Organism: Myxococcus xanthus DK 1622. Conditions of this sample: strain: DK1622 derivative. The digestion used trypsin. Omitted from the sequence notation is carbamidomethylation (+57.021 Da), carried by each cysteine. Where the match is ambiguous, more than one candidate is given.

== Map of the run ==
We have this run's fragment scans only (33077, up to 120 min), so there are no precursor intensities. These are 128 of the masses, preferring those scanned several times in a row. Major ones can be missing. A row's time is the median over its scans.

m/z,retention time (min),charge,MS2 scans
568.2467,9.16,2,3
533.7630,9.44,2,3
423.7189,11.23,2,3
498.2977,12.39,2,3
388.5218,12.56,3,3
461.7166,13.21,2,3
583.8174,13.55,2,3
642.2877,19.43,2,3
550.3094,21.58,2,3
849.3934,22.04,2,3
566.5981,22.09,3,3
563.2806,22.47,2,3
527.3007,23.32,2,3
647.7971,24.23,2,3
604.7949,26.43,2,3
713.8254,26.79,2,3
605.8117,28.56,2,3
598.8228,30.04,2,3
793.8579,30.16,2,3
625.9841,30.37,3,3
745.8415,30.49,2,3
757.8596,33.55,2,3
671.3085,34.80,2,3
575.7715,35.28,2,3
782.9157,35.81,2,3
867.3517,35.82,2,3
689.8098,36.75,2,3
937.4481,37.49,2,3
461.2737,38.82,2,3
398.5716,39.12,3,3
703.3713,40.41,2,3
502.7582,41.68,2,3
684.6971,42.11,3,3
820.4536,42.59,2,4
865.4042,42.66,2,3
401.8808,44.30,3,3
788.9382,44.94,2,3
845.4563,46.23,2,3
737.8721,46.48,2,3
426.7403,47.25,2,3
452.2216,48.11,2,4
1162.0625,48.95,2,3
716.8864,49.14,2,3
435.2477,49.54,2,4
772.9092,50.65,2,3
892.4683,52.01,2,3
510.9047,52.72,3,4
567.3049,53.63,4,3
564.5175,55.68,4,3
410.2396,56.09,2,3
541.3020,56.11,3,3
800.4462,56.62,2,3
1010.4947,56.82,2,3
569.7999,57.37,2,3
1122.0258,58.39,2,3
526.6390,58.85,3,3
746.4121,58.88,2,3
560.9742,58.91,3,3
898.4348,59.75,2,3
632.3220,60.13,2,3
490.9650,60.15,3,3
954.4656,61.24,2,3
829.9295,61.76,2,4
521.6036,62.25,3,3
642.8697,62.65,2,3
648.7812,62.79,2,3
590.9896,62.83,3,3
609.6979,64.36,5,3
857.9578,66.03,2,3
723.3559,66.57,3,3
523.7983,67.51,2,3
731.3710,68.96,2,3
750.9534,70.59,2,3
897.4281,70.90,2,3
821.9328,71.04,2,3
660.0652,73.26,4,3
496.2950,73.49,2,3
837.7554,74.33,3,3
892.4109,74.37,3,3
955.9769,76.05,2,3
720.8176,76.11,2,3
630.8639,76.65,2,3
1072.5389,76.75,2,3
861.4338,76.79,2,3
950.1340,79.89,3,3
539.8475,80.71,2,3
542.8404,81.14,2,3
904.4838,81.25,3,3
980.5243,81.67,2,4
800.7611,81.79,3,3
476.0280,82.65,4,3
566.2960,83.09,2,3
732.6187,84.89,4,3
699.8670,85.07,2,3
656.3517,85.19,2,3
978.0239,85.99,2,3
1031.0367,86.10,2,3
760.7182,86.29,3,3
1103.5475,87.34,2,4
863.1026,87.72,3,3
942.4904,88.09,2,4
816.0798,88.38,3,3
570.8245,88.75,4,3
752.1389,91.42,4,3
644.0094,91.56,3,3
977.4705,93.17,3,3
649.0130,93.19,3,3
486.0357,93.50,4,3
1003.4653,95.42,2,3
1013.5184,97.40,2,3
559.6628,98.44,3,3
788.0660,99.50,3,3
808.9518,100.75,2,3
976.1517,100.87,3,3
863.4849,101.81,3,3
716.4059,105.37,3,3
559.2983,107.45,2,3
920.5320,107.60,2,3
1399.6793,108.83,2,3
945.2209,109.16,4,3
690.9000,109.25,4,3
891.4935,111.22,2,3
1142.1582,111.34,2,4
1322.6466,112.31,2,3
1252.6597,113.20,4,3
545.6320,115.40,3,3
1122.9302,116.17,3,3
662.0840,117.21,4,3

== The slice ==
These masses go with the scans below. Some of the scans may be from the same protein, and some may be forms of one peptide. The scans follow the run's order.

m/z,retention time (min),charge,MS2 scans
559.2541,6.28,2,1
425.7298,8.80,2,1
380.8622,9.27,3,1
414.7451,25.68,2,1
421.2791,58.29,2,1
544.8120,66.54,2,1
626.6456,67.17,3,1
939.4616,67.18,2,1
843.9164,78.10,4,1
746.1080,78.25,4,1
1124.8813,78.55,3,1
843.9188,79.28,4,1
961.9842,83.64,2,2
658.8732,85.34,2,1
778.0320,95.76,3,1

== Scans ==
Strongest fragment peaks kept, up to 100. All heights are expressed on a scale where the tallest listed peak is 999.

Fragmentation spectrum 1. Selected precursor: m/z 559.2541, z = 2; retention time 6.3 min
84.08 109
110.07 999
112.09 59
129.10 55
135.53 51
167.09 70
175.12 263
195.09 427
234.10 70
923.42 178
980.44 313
Sequence: HGSGPYATGDR (good, 90%)
Source protein: Amino acid adenyltransferase (MXAN_4305, Q1D4E3)
What each peak is: 110.07 is imm H; 112.09 is imm R-NH3; 167.09 is a2; 175.12 is y1; 195.09 is b2; 923.42 is y9; 980.44 is y10

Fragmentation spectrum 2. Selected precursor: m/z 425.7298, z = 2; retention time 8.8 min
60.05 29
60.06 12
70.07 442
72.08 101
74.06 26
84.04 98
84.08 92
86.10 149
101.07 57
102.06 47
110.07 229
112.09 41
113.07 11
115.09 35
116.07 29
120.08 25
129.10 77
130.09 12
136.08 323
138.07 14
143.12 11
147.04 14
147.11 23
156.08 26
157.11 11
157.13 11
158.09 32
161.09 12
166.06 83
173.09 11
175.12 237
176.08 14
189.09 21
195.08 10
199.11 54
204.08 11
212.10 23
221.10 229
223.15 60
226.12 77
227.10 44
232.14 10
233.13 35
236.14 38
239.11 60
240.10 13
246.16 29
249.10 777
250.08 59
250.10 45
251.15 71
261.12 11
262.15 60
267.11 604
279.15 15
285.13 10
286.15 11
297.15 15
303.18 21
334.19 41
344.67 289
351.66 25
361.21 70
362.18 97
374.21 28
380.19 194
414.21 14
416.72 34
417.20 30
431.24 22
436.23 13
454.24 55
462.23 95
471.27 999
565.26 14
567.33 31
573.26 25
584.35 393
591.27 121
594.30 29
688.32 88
Sequence: EHLPQAR (firm, 99%)
Source protein: Amino acid adenyltransferase (MXAN_4305, Q1D4E3)
What each peak is: 70.07 is imm P; 84.04 is imm E-H2O; 86.10 is imm L/I; 101.07 is imm Q; 102.06 is a1; 110.07 is imm H; 112.09 is imm R-NH3; 157.11 is y1-H2O; 158.09 is y1-NH3; 175.12 is y1; 223.15 is int. HL-CO; 226.12 is int. PQ; 236.14 is y4²⁺; 239.11 is a2; 246.16 is y2; 249.10 is b2-H2O; 251.15 is int. HL; 267.11 is b2; 297.15 is int. PQA; 361.21 is y6²⁺; 362.18 is b3-H2O; 374.21 is y3; 380.19 is b3; 416.72 is prec-H2O²⁺; 454.24 is y4-NH3; 471.27 is y4; 567.33 is y5-NH3; 584.35 is y5

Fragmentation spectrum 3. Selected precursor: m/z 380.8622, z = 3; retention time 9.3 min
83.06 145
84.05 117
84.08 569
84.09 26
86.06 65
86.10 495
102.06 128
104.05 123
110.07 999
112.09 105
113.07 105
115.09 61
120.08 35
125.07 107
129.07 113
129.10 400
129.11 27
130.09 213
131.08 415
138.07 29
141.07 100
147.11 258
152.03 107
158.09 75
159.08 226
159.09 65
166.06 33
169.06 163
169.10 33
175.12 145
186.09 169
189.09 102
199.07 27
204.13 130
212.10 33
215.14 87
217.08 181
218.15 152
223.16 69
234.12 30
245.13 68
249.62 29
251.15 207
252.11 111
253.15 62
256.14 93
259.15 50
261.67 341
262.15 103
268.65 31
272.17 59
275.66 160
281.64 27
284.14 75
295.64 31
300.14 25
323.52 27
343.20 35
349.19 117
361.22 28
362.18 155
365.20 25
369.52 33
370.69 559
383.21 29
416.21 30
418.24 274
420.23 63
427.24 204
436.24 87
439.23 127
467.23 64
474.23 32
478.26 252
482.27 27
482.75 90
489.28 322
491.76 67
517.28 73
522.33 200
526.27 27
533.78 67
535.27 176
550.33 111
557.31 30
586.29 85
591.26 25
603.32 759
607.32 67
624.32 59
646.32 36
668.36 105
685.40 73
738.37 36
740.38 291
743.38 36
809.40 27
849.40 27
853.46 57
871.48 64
Sequence: ASELHNAGVSR (firm, 99%)
Source protein: Amino acid adenyltransferase (MXAN_4305, Q1D4E3)
What each peak is: 84.05 is imm E-H2O; 86.10 is imm L/I; 102.06 is imm E; 110.07 is imm H; 112.09 is imm R-NH3; 129.07 is int. AG; 129.11 is imm R; 131.08 is a2; 141.07 is b2-H2O; 158.09 is y1-NH3; 159.08 is b2; 175.12 is y1; 189.09 is int. SE-CO; 199.07 is int. SE-H2O; 217.08 is int. SE; 223.16 is int. LH-CO; 245.13 is y2-NH3; 251.15 is int. LH; 252.11 is int. HN; 262.15 is y2; 343.20 is y3-H2O; 361.22 is y3; 362.18 is y7-NH3²⁺; 365.20 is int. LHN; 370.69 is y7²⁺; 418.24 is y4; 427.24 is y8²⁺; 467.23 is int. SELH; 482.75 is y9-H2O²⁺; 489.28 is y5; 491.76 is y9²⁺; 526.27 is y10-H2O²⁺; 535.27 is y10²⁺; 586.29 is y6-NH3; 603.32 is y6; 740.38 is y7; 853.46 is y8
Probably mixed in: GQARPNPAMAK (3+), giving 147.11 is y1; 186.09 is b2; 218.15 is y2; 349.19 is y3; 420.23 is y4; 517.28 is y5; 624.32 is b6

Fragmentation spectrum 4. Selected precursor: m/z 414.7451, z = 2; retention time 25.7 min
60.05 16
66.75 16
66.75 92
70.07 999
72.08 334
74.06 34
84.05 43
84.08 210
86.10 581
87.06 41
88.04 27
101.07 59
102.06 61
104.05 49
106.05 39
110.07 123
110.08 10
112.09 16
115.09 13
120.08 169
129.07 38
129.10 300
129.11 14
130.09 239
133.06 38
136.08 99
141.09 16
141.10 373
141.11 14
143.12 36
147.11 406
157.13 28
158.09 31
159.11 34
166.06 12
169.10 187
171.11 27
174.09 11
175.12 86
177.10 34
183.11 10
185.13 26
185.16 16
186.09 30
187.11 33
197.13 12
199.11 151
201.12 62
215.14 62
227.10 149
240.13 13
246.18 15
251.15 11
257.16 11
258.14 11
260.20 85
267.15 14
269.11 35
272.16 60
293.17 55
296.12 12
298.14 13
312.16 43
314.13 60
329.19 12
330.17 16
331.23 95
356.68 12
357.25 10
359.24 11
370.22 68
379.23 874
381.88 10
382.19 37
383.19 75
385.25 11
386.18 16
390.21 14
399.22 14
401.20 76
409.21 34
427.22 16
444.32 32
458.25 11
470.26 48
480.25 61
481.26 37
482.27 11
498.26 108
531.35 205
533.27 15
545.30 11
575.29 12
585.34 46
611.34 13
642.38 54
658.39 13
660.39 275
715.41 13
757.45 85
Sequence: APESIAIK (firm, 99%)
Source protein: Amino acid adenyltransferase (MXAN_4305, Q1D4E3)
What each peak is: 60.05 is imm S; 70.07 is imm P; 84.05 is imm E-H2O; 84.08 is imm K-NH3; 86.10 is imm L/I; 102.06 is imm E; 129.10 is y1-H2O; 130.09 is y1-NH3; 141.10 is a2; 147.11 is y1; 157.13 is int. IA-CO; 169.10 is b2; 183.11 is int. SI-H2O; 185.13 is int. IA; 199.11 is int. PE-CO; 201.12 is int. SI; 227.10 is int. PE; 260.20 is y2; 272.16 is int. SIA; 296.12 is int. PES-H2O; 298.14 is b3; 312.16 is int. ESI-H2O; 314.13 is int. PES; 330.17 is int. ESI; 331.23 is y3; 370.22 is y7-H2O²⁺; 379.23 is y7²⁺; 385.25 is int. SIAI; 401.20 is int. ESIA; 427.22 is int. PESI; 444.32 is y4; 470.26 is a5; 480.25 is b5-H2O; 498.26 is b5; 531.35 is y5; 611.34 is int. PESIAI; 642.38 is y6-H2O; 660.39 is y6; 757.45 is y7

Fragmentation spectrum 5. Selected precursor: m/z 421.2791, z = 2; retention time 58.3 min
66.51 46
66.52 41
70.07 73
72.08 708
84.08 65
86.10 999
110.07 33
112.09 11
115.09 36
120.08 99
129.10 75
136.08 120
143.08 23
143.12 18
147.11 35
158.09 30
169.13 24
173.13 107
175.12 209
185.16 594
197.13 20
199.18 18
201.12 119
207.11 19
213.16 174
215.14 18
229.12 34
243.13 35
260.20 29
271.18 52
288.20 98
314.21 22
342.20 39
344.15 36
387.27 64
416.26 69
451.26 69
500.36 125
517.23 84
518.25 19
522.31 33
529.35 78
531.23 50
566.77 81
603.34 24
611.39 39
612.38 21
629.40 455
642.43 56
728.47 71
Sequence: LVELVLR (firm, 99%)
Source protein: Amino acid adenyltransferase (MXAN_4305, Q1D4E3)
What each peak is: 72.08 is imm V; 86.10 is imm L/I; 112.09 is imm R-NH3; 158.09 is y1-NH3; 175.12 is y1; 185.16 is a2; 201.12 is int. VE-CO; 213.16 is b2; 215.14 is int. EL-CO; 229.12 is int. VE; 243.13 is int. EL; 271.18 is y2-NH3; 288.20 is y2; 314.21 is a3; 342.20 is b3; 387.27 is y3; 500.36 is y4; 611.39 is y5-H2O; 629.40 is y5; 728.47 is y6

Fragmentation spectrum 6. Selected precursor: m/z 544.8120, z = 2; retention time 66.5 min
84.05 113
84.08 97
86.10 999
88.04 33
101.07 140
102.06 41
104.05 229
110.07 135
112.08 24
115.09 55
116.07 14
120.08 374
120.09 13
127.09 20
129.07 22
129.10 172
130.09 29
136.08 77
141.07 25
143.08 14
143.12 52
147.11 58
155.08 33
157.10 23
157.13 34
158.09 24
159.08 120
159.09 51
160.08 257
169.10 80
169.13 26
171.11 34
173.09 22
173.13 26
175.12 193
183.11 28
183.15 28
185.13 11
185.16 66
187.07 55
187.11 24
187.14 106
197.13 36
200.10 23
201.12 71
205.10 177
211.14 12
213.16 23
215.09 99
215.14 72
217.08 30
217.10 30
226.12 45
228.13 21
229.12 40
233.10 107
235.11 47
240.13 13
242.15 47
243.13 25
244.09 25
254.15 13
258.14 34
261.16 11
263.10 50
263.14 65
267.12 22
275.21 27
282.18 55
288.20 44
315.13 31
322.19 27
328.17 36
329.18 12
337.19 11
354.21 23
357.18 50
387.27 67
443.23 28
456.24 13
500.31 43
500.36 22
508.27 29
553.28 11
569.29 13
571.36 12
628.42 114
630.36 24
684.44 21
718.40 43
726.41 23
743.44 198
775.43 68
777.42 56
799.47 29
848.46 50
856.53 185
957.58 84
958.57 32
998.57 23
Sequence: MTLDQIVIR (firm, 99%)
Source protein: Amino acid adenyltransferase (MXAN_4305, Q1D4E3)
What each peak is: 84.05 is imm Q-NH3; 86.10 is imm L/I; 88.04 is imm D; 101.07 is imm Q; 104.05 is imm M; 158.09 is y1-NH3; 175.12 is y1; 205.10 is a2; 215.09 is b2-H2O; 233.10 is b2; 288.20 is y2; 328.17 is b3-H2O; 357.18 is int. LDQ; 387.27 is y3; 456.24 is int. DQIV; 628.42 is y5; 726.41 is y6-NH3; 743.44 is y6; 856.53 is y7; 957.58 is y8
Probably mixed in: DAQGPLWFR (2+), giving 187.07 is b2; 315.13 is b3; 322.19 is y2; 508.27 is y3; 718.40 is y5; 775.43 is y6

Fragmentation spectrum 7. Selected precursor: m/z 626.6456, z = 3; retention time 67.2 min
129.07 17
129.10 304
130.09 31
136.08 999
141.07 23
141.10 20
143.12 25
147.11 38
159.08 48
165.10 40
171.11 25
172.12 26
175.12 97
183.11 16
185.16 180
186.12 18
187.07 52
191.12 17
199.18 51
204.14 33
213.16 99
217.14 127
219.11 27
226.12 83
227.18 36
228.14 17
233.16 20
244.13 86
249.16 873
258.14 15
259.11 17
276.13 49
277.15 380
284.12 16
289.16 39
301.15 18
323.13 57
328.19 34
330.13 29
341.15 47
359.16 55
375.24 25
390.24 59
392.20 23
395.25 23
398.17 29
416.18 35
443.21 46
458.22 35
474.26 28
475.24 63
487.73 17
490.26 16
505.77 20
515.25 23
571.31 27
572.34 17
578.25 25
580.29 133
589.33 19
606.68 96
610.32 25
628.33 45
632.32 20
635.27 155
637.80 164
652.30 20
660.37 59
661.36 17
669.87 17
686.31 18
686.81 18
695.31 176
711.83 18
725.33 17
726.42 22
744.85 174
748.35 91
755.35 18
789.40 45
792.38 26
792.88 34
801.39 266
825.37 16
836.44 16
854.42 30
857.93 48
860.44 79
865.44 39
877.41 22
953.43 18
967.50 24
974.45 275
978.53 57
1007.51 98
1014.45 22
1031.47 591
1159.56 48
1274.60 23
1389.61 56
Sequence: YLLVDDKGPEICWNR (firm, 99%)
Source protein: Amino acid adenyltransferase (MXAN_4305, Q1D4E3)
What each peak is: 136.08 is imm Y; 175.12 is y1; 185.16 is int. LV-CO; 186.12 is int. KG; 199.18 is int. LL-CO; 213.16 is int. LV; 227.18 is int. LL; 244.13 is int. DK; 249.16 is a2; 277.15 is b2; 284.12 is int. GPE; 289.16 is y2; 301.15 is int. DKG; 328.19 is int. LVD; 330.13 is int. VDD; 359.16 is int. DDK; 390.24 is b3; 416.18 is int. DDKG; 443.21 is int. LVDD; 458.22 is int. VDDK; 475.24 is y3; 487.73 is y7²⁺; 580.29 is y9²⁺; 635.27 is y4; 637.80 is y10²⁺; 686.31 is y11-H2O²⁺; 686.81 is y11-NH3²⁺; 695.31 is y11²⁺; 744.85 is y12²⁺; 748.35 is y5; 792.38 is y13-H2O²⁺; 792.88 is y13-NH3²⁺; 801.39 is y13²⁺; 857.93 is y14²⁺; 877.41 is y6; 974.45 is y7; 1014.45 is y8-NH3; 1031.47 is y8; 1159.56 is y9; 1274.60 is y10; 1389.61 is y11
Probably mixed in: MLFAEAVDTVR (2+), giving 375.24 is y3; 392.20 is b3; 490.26 is y4; 589.33 is y5; 660.37 is y6; 860.44 is y8; 1007.51 is y9

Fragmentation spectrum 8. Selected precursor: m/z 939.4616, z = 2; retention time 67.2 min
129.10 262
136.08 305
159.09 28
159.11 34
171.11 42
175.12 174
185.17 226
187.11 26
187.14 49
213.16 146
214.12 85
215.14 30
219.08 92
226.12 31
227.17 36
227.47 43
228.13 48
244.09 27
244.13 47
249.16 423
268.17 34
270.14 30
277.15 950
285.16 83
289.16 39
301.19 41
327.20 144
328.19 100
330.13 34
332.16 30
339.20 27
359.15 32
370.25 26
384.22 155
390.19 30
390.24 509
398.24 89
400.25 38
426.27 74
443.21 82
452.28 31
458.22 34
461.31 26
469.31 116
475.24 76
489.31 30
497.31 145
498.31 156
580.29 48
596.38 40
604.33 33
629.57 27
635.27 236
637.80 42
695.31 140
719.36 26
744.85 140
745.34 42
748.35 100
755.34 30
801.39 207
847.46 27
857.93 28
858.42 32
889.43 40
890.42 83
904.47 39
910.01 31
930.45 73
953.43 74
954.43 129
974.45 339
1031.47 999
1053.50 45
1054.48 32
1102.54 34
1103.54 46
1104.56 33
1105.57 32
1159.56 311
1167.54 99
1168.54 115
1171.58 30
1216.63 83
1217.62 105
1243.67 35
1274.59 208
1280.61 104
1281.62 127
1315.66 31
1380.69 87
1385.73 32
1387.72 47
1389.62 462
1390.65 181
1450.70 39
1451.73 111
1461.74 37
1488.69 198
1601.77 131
Same neutral mass as scan 7, at another charge and at about the same time. The peaks in common include scan 7's y9²⁺, y10, y10²⁺, y11, y11²⁺, y12²⁺, y13²⁺ and y14²⁺.
Sequence: YLLVDDKGPEICWNR (firm, 99%)
Source protein: Amino acid adenyltransferase (MXAN_4305, Q1D4E3)
What each peak is: 136.08 is imm Y; 159.09 is imm W; 175.12 is y1; 227.17 is int. LL; 244.13 is int. DK; 249.16 is a2; 277.15 is b2; 289.16 is y2; 328.19 is int. LVD; 330.13 is int. VDD; 359.15 is int. DDK; 390.24 is b3; 443.21 is int. LVDD; 458.22 is y3-NH3; 461.31 is a4; 475.24 is y3; 489.31 is b4; 580.29 is y9²⁺; 604.33 is b5; 635.27 is y4; 637.80 is y10²⁺; 695.31 is y11²⁺; 719.36 is b6; 744.85 is y12²⁺; 748.35 is y5; 801.39 is y13²⁺; 847.46 is b7; 857.93 is y14²⁺; 904.47 is b8; 930.45 is prec-H2O²⁺; 974.45 is y7; 1031.47 is y8; 1159.56 is y9; 1274.59 is y10; 1389.62 is y11; 1488.69 is y12; 1601.77 is y13
Probably mixed in: LVGGVAVINVGAATETEM(+15.99)K (2+), giving 213.16 is b2; 327.20 is b4; 426.27 is b5; 596.38 is b7; 953.43 is y9

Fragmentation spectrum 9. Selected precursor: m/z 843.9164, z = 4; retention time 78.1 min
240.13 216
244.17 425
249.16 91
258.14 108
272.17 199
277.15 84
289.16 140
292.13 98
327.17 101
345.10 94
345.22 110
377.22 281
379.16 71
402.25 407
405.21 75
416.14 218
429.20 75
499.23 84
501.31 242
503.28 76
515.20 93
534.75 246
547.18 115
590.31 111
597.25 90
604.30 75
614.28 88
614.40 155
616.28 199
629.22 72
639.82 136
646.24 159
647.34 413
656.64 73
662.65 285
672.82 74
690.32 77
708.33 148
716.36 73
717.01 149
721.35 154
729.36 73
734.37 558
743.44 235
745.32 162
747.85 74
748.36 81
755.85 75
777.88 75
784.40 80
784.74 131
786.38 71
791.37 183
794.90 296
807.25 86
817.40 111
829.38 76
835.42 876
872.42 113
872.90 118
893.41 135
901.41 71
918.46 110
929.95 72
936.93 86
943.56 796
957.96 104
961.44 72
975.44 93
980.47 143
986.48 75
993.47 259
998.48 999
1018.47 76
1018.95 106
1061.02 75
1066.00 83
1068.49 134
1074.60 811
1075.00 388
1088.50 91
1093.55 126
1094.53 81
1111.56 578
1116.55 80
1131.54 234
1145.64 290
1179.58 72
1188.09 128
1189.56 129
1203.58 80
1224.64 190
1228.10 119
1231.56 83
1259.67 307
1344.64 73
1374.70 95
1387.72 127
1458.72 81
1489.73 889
Sequence: LSGFSSEPLPPHGAGDHDLAYILYTSGSTGTPK (firm, 99%)
Source protein: Amino acid adenyltransferase (MXAN_4305, Q1D4E3)
What each peak is: 240.13 is b3-H2O; 244.17 is y2; 249.16 is int. YI-CO; 258.14 is b3; 277.15 is int. YI; 292.13 is int. SGF; 345.22 is y3; 377.22 is a4; 379.16 is int. SGFS; 405.21 is b4; 503.28 is y5; 590.31 is y6; 647.34 is y7; 662.65 is b20³⁺; 716.36 is y8-H2O; 717.01 is b21³⁺; 734.37 is y8; 817.40 is y9-H2O; 835.42 is y9; 901.41 is b18²⁺; 918.46 is b9; 957.96 is b19²⁺; 980.47 is y10-H2O; 993.47 is b20²⁺; 998.48 is y10; 1066.00 is b21-H2O²⁺; 1075.00 is b21²⁺; 1093.55 is y11-H2O; 1094.53 is y11-NH3; 1111.56 is y11; 1131.54 is b22²⁺; 1179.58 is y23²⁺; 1188.09 is b23²⁺; 1224.64 is y12; 1228.10 is y24²⁺; 1387.72 is y13

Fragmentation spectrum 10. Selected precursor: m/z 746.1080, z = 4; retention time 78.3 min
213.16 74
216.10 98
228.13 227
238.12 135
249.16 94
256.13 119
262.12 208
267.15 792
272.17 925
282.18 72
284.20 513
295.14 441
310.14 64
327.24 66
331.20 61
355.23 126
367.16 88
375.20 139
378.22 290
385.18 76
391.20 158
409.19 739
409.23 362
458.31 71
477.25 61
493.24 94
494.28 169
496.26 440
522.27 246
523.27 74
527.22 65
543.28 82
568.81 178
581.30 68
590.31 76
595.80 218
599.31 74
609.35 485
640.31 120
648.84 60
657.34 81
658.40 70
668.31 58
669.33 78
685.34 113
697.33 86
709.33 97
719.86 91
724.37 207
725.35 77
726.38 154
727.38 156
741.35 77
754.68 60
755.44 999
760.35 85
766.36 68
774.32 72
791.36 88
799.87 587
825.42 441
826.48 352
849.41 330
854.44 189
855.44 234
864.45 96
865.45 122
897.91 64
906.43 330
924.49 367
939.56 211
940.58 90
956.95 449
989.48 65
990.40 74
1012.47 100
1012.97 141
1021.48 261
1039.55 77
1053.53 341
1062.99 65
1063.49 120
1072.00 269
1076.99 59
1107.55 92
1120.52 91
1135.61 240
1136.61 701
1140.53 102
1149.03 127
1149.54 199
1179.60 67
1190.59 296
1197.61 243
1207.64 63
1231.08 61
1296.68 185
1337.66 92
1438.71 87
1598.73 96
Sequence: FFNLYGPTETNVCTFHEVTDISPHR (good, 90%)
Source protein: Amino acid adenyltransferase (MXAN_4305, Q1D4E3)
What each peak is: 216.10 is int. TN; 228.13 is int. NL; 238.12 is int. GPT-H2O; 256.13 is int. GPT; 262.12 is int. FN; 267.15 is a2; 295.14 is b2; 375.20 is int. FNL; 391.20 is int. NLY; 409.19 is b3; 409.23 is y3; 494.28 is a4; 496.26 is y4; 522.27 is b4; 595.80 is y10²⁺; 609.35 is y5; 657.34 is a5; 668.31 is b5-NH3; 669.33 is y11²⁺; 685.34 is b5; 709.33 is y24⁴⁺; 719.86 is y12²⁺; 724.37 is y6; 766.36 is y20³⁺; 791.36 is y13-NH3²⁺; 799.87 is y13²⁺; 825.42 is y7; 849.41 is y14²⁺; 897.91 is y15-NH3²⁺; 906.43 is y15²⁺; 924.49 is y8; 956.95 is y16²⁺; 1012.47 is y17-H2O²⁺; 1012.97 is y17-NH3²⁺; 1021.48 is y17²⁺; 1053.53 is y9; 1062.99 is y18-H2O²⁺; 1063.49 is y18-NH3²⁺; 1072.00 is y18²⁺; 1120.52 is y19²⁺; 1140.53 is y20-NH3²⁺; 1149.03 is y20²⁺; 1149.54 is y20²⁺+i; 1190.59 is y10; 1337.66 is y11; 1438.71 is y12; 1598.73 is y13
Probably mixed in: VLSVTHVDTSTGVLAPAEALVR (3+), giving 213.16 is b2; 458.31 is y4; 755.44 is y7; 826.48 is y8; 939.56 is y9; 1197.61 is b12; 1296.68 is b13

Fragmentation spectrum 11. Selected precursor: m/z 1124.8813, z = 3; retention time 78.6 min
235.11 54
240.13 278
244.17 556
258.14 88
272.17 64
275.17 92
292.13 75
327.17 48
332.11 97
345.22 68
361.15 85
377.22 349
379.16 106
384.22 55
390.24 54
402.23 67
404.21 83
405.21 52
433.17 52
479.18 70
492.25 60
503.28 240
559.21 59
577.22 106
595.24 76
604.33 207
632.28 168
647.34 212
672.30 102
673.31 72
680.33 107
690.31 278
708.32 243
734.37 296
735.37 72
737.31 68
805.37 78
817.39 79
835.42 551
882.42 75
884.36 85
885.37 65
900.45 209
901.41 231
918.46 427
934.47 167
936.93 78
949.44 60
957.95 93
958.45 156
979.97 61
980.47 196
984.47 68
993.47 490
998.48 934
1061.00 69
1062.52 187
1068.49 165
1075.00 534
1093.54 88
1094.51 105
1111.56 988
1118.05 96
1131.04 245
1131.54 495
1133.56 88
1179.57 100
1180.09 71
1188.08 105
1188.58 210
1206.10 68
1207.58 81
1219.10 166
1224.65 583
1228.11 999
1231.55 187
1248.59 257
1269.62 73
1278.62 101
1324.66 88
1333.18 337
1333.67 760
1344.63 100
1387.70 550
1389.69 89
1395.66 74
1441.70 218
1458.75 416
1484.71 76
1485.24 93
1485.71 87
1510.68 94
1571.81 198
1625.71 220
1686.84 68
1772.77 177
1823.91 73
The same neutral mass as scan 9, in a different charge state and at about the same time. The peaks in common include that scan's y8, y9, y10, y11, y12, y13, y23²⁺ and y24²⁺.
Sequence: LSGFSSEPLPPHGAGDHDLAYILYTSGSTGTPK (firm, 99%)
Source protein: Amino acid adenyltransferase (MXAN_4305, Q1D4E3)
What each peak is: 235.11 is int. FS; 240.13 is b3-H2O; 244.17 is y2; 258.14 is b3; 292.13 is int. SGF; 345.22 is y3; 377.22 is a4; 379.16 is int. SGFS; 384.22 is y4-H2O; 390.24 is int. YIL; 402.23 is y4; 405.21 is b4; 492.25 is b5; 503.28 is y5; 647.34 is y7; 680.33 is a7; 690.31 is b7-H2O; 708.32 is b7; 734.37 is y8; 805.37 is b8; 817.39 is y9-H2O; 835.42 is y9; 900.45 is b9-H2O; 901.41 is b18²⁺; 918.46 is b9; 957.95 is b19²⁺; 958.45 is b19²⁺+i; 980.47 is y10-H2O; 984.47 is b20-H2O²⁺; 993.47 is b20²⁺; 998.48 is y10; 1062.52 is y21²⁺; 1075.00 is b21²⁺; 1093.54 is y11-H2O; 1111.56 is y11; 1131.04 is y22²⁺; 1131.54 is b22²⁺; 1179.57 is y23²⁺; 1188.08 is b23²⁺; 1188.58 is b23²⁺+i; 1219.10 is y24-H2O²⁺; 1224.65 is y12; 1228.11 is y24²⁺; 1269.62 is b24²⁺; 1324.66 is y26-NH3²⁺; 1333.18 is y26²⁺; 1387.70 is y13; 1441.70 is y14-NH3; 1458.75 is y14; 1484.71 is y29²⁺; 1571.81 is y15; 1686.84 is y16; 1823.91 is y17

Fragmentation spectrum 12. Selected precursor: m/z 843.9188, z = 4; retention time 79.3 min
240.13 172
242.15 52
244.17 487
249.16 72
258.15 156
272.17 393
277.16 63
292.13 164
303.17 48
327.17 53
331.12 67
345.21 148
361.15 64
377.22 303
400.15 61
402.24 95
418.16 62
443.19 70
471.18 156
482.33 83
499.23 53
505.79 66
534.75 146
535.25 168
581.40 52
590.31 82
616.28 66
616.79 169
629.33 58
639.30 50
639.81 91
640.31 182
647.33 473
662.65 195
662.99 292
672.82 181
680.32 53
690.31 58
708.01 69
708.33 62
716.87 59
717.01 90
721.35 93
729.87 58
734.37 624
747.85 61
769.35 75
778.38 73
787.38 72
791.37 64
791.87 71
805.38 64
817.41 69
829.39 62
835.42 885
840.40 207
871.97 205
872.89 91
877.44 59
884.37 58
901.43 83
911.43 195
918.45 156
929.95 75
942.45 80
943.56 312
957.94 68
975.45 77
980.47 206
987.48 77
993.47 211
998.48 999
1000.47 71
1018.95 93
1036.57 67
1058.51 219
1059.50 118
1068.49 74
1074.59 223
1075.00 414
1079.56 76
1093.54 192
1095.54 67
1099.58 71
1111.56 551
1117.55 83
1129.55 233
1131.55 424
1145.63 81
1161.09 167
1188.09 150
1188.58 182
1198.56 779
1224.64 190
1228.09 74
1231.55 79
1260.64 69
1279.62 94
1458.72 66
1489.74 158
The same precursor as scan 9. The peaks in common include scan 9's y6, y7, y8, y9, y10, y11, y12 and y24²⁺.
Sequence: LSGFSSEPLPPHGAGDHDLAYILYTSGSTGTPK (firm, 99%)
Source protein: Amino acid adenyltransferase (MXAN_4305, Q1D4E3)
What each peak is: 240.13 is b3-H2O; 244.17 is y2; 249.16 is int. YI-CO; 258.15 is b3; 277.16 is int. YI; 292.13 is int. SGF; 345.21 is y3; 590.31 is y6; 629.33 is y7-H2O; 647.33 is y7; 662.65 is b20³⁺; 662.99 is b20³⁺+i; 690.31 is b7-H2O; 708.33 is b7; 717.01 is b21³⁺; 721.35 is y14-NH3²⁺; 729.87 is y14²⁺; 734.37 is y8; 805.38 is b8; 817.41 is y9-H2O; 835.42 is y9; 901.43 is b18²⁺; 918.45 is b9; 957.94 is b19²⁺; 980.47 is y10-H2O; 993.47 is b20²⁺; 998.48 is y10; 1075.00 is b21²⁺; 1093.54 is y11-H2O; 1111.56 is y11; 1131.55 is b22²⁺; 1188.09 is b23²⁺; 1224.64 is y12; 1228.09 is y24²⁺

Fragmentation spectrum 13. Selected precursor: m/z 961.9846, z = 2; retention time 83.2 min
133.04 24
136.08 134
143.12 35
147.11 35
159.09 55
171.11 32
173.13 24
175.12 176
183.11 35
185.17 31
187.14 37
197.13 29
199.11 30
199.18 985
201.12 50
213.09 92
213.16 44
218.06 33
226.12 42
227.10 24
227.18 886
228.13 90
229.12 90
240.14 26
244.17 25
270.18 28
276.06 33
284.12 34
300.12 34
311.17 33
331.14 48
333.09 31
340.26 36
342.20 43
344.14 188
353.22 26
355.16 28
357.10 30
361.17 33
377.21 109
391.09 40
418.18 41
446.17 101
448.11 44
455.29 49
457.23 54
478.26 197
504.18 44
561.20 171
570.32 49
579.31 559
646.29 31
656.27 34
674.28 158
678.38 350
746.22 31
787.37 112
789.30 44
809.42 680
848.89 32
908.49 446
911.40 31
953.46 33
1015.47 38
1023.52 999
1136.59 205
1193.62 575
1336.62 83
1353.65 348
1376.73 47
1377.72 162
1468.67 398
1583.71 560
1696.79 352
Sequence: LILDDCGIDVMVTTTTR (firm, 99%)
Source protein: Amino acid adenyltransferase (MXAN_4305, Q1D4E3)
What each peak is: 133.04 is imm C(cam); 143.12 is int. GI-CO; 171.11 is int. GI; 173.13 is int. VT-CO; 175.12 is y1; 183.11 is int. VT-H2O; 199.18 is a2; 201.12 is int. VT; 218.06 is int. CG; 227.18 is b2; 229.12 is int. LD; 276.06 is int. DC; 331.14 is int. CGI; 333.09 is int. DCG; 340.26 is b3; 342.20 is int. ILD; 344.14 is int. LDD; 377.21 is y3; 391.09 is int. DDC; 446.17 is int. DCGI; 448.11 is int. DDCG; 455.29 is b4; 457.23 is int. ILDD; 478.26 is y4; 504.18 is int. LDDC; 570.32 is b5; 579.31 is y5; 678.38 is y6; 787.37 is b7; 809.42 is y7; 848.89 is y15²⁺; 908.49 is y8; 1015.47 is b9; 1023.52 is y9; 1136.59 is y10; 1193.62 is y11; 1336.62 is y12-NH3; 1353.65 is y12; 1468.67 is y13; 1583.71 is y14; 1696.79 is y15

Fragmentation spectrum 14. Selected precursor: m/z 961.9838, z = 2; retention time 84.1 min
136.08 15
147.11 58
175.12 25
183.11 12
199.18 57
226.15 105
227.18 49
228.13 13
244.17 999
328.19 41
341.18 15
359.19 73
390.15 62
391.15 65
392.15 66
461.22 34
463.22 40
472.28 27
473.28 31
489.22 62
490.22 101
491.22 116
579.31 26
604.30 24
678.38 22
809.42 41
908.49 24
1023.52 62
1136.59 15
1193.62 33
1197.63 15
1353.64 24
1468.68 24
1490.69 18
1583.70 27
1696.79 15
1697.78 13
The same precursor as scan 13. Shared peaks include that scan's y8, y9, y10, y11, y12, y13, y14 and y15.
Sequence: LILDDCGIDVMVTTTTR (firm, 99%)
Source protein: Amino acid adenyltransferase (MXAN_4305, Q1D4E3)
What each peak is: 175.12 is y1; 199.18 is a2; 227.18 is b2; 579.31 is y5; 678.38 is y6; 809.42 is y7; 908.49 is y8; 1023.52 is y9; 1136.59 is y10; 1193.62 is y11; 1353.64 is y12; 1468.68 is y13; 1583.70 is y14; 1696.79 is y15

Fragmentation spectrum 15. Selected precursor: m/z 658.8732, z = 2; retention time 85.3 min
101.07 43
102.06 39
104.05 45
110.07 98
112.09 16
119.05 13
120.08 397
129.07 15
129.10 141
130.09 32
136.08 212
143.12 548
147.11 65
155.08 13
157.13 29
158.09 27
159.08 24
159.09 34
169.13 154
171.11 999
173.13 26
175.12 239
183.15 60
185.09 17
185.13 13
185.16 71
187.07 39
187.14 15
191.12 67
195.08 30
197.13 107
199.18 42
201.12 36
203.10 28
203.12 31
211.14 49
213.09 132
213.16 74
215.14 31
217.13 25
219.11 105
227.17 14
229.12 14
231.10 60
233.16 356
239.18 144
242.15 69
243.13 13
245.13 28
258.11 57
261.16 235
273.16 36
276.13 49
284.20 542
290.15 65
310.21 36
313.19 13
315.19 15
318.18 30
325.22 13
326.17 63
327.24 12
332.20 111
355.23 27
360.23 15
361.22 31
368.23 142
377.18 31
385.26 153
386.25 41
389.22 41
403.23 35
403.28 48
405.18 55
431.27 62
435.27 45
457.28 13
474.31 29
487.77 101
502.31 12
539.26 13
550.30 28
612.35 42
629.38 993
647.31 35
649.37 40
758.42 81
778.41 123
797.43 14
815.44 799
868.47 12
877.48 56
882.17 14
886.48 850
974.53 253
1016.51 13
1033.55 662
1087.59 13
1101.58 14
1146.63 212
Sequence: AVLFAGEPFPIR (firm, 99%)
Source protein: Amino acid adenyltransferase (MXAN_4305, Q1D4E3)
What each peak is: 101.07 is int. AG-CO; 102.06 is imm E; 112.09 is imm R-NH3; 120.08 is imm F; 129.07 is int. AG; 143.12 is a2; 158.09 is y1-NH3; 159.08 is int. GE-CO; 171.11 is b2; 175.12 is y1; 183.15 is int. PI-CO; 185.16 is int. VL-CO; 187.07 is int. GE; 191.12 is int. FA-CO; 211.14 is int. PI; 213.16 is int. VL; 217.13 is int. PF-CO; 219.11 is int. FA; 233.16 is int. LF-CO; 245.13 is int. PF; 258.11 is int. AGE; 261.16 is int. LF; 276.13 is int. FAG; 284.20 is b3; 332.20 is int. LFA; 360.23 is int. VLF; 368.23 is y3-NH3; 385.26 is y3; 389.22 is int. LFAG; 405.18 is int. FAGE; 431.27 is b4; 474.31 is a5; 502.31 is b5; 612.35 is y5-NH3; 629.38 is y5; 758.42 is y6; 797.43 is y7-H2O; 815.44 is y7; 868.47 is y8-H2O; 886.48 is y8; 1016.51 is y9-NH3; 1033.55 is y9; 1146.63 is y10

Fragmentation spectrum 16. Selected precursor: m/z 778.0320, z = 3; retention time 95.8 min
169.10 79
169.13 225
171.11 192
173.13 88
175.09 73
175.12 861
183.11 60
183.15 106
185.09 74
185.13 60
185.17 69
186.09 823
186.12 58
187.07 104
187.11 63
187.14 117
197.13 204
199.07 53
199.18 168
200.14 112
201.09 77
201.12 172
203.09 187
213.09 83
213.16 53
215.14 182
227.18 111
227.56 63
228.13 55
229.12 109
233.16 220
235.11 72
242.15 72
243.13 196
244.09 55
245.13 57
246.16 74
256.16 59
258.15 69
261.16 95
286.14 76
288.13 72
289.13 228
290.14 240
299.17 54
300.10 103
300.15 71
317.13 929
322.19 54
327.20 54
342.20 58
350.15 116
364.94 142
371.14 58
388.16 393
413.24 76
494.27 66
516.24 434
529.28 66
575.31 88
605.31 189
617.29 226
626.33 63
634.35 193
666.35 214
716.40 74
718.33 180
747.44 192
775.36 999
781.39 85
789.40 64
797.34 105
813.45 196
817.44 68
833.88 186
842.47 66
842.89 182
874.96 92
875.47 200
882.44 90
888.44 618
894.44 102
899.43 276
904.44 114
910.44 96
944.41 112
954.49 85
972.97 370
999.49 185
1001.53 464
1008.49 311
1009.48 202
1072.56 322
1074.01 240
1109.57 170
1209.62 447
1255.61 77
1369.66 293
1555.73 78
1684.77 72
Sequence: NAMAFIEWCHALLGTTPEDR (firm, 99%)
Source protein: Amino acid adenyltransferase (MXAN_4305, Q1D4E3)
What each peak is: 171.11 is int. LG; 175.09 is int. AM-CO; 175.12 is y1; 185.13 is int. AL; 186.09 is b2; 199.18 is int. LL-CO; 203.09 is int. AM; 215.14 is int. IE-CO; 227.18 is int. LL; 233.16 is int. FI-CO; 243.13 is int. IE; 261.16 is int. FI; 289.13 is a3; 290.14 is y2; 300.10 is b3-NH3; 300.15 is int. TTP; 317.13 is b3; 322.19 is int. HAL; 350.15 is int. MAF; 371.14 is b4-NH3; 388.16 is b4; 516.24 is y4; 605.31 is y11²⁺; 617.29 is y5; 718.33 is y6; 775.36 is y7; 833.88 is y14-H2O²⁺; 842.89 is y14²⁺; 888.44 is y8; 899.43 is y15²⁺; 972.97 is y16²⁺; 999.49 is y17-H2O²⁺; 1001.53 is y9; 1008.49 is y17²⁺; 1072.56 is y10; 1074.01 is y18²⁺; 1209.62 is y11; 1369.66 is y12; 1555.73 is y13; 1684.77 is y14

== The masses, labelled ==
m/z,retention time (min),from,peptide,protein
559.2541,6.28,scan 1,HGSGPYATGDR,Amino acid adenyltransferase (Q1D4E3)
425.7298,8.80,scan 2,EHLPQAR,Amino acid adenyltransferase (Q1D4E3)
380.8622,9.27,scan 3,ASELHNAGVSR,Amino acid adenyltransferase (Q1D4E3)
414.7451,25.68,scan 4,APESIAIK,Amino acid adenyltransferase (Q1D4E3)
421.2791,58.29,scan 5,LVELVLR,Amino acid adenyltransferase (Q1D4E3)
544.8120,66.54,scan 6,MTLDQIVIR,Amino acid adenyltransferase (Q1D4E3)
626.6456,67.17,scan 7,YLLVDDKGPEICWNR,Amino acid adenyltransferase (Q1D4E3)
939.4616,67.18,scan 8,YLLVDDKGPEICWNR,Amino acid adenyltransferase (Q1D4E3)
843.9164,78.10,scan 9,LSGFSSEPLPPHGAGDHDLAYILYTSGSTGTPK,Amino acid adenyltransferase (Q1D4E3)
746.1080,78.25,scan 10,FFNLYGPTETNVCTFHEVTDISPHR,Amino acid adenyltransferase (Q1D4E3)
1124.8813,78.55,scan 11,LSGFSSEPLPPHGAGDHDLAYILYTSGSTGTPK,Amino acid adenyltransferase (Q1D4E3)
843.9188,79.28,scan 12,LSGFSSEPLPPHGAGDHDLAYILYTSGSTGTPK,Amino acid adenyltransferase (Q1D4E3)
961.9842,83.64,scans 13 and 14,LILDDCGIDVMVTTTTR,Amino acid adenyltransferase (Q1D4E3)
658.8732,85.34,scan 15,AVLFAGEPFPIR,Amino acid adenyltransferase (Q1D4E3)
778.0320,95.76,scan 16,NAMAFIEWCHALLGTTPEDR,Amino acid adenyltransferase (Q1D4E3)

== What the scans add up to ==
- Scans 1, 2, 3, 4, 5, 6, 7, 8, 9, 10, 11, 12, 13, 14, 15 and 16: 12 peptides of Amino acid adenyltransferase (MXAN_4305, Q1D4E3). These scans cover residues 1-9, 14-21, 92-119, 122-169, 177-196, 236-242, 274-285, 292-323 and 377-387 of its 504 residues.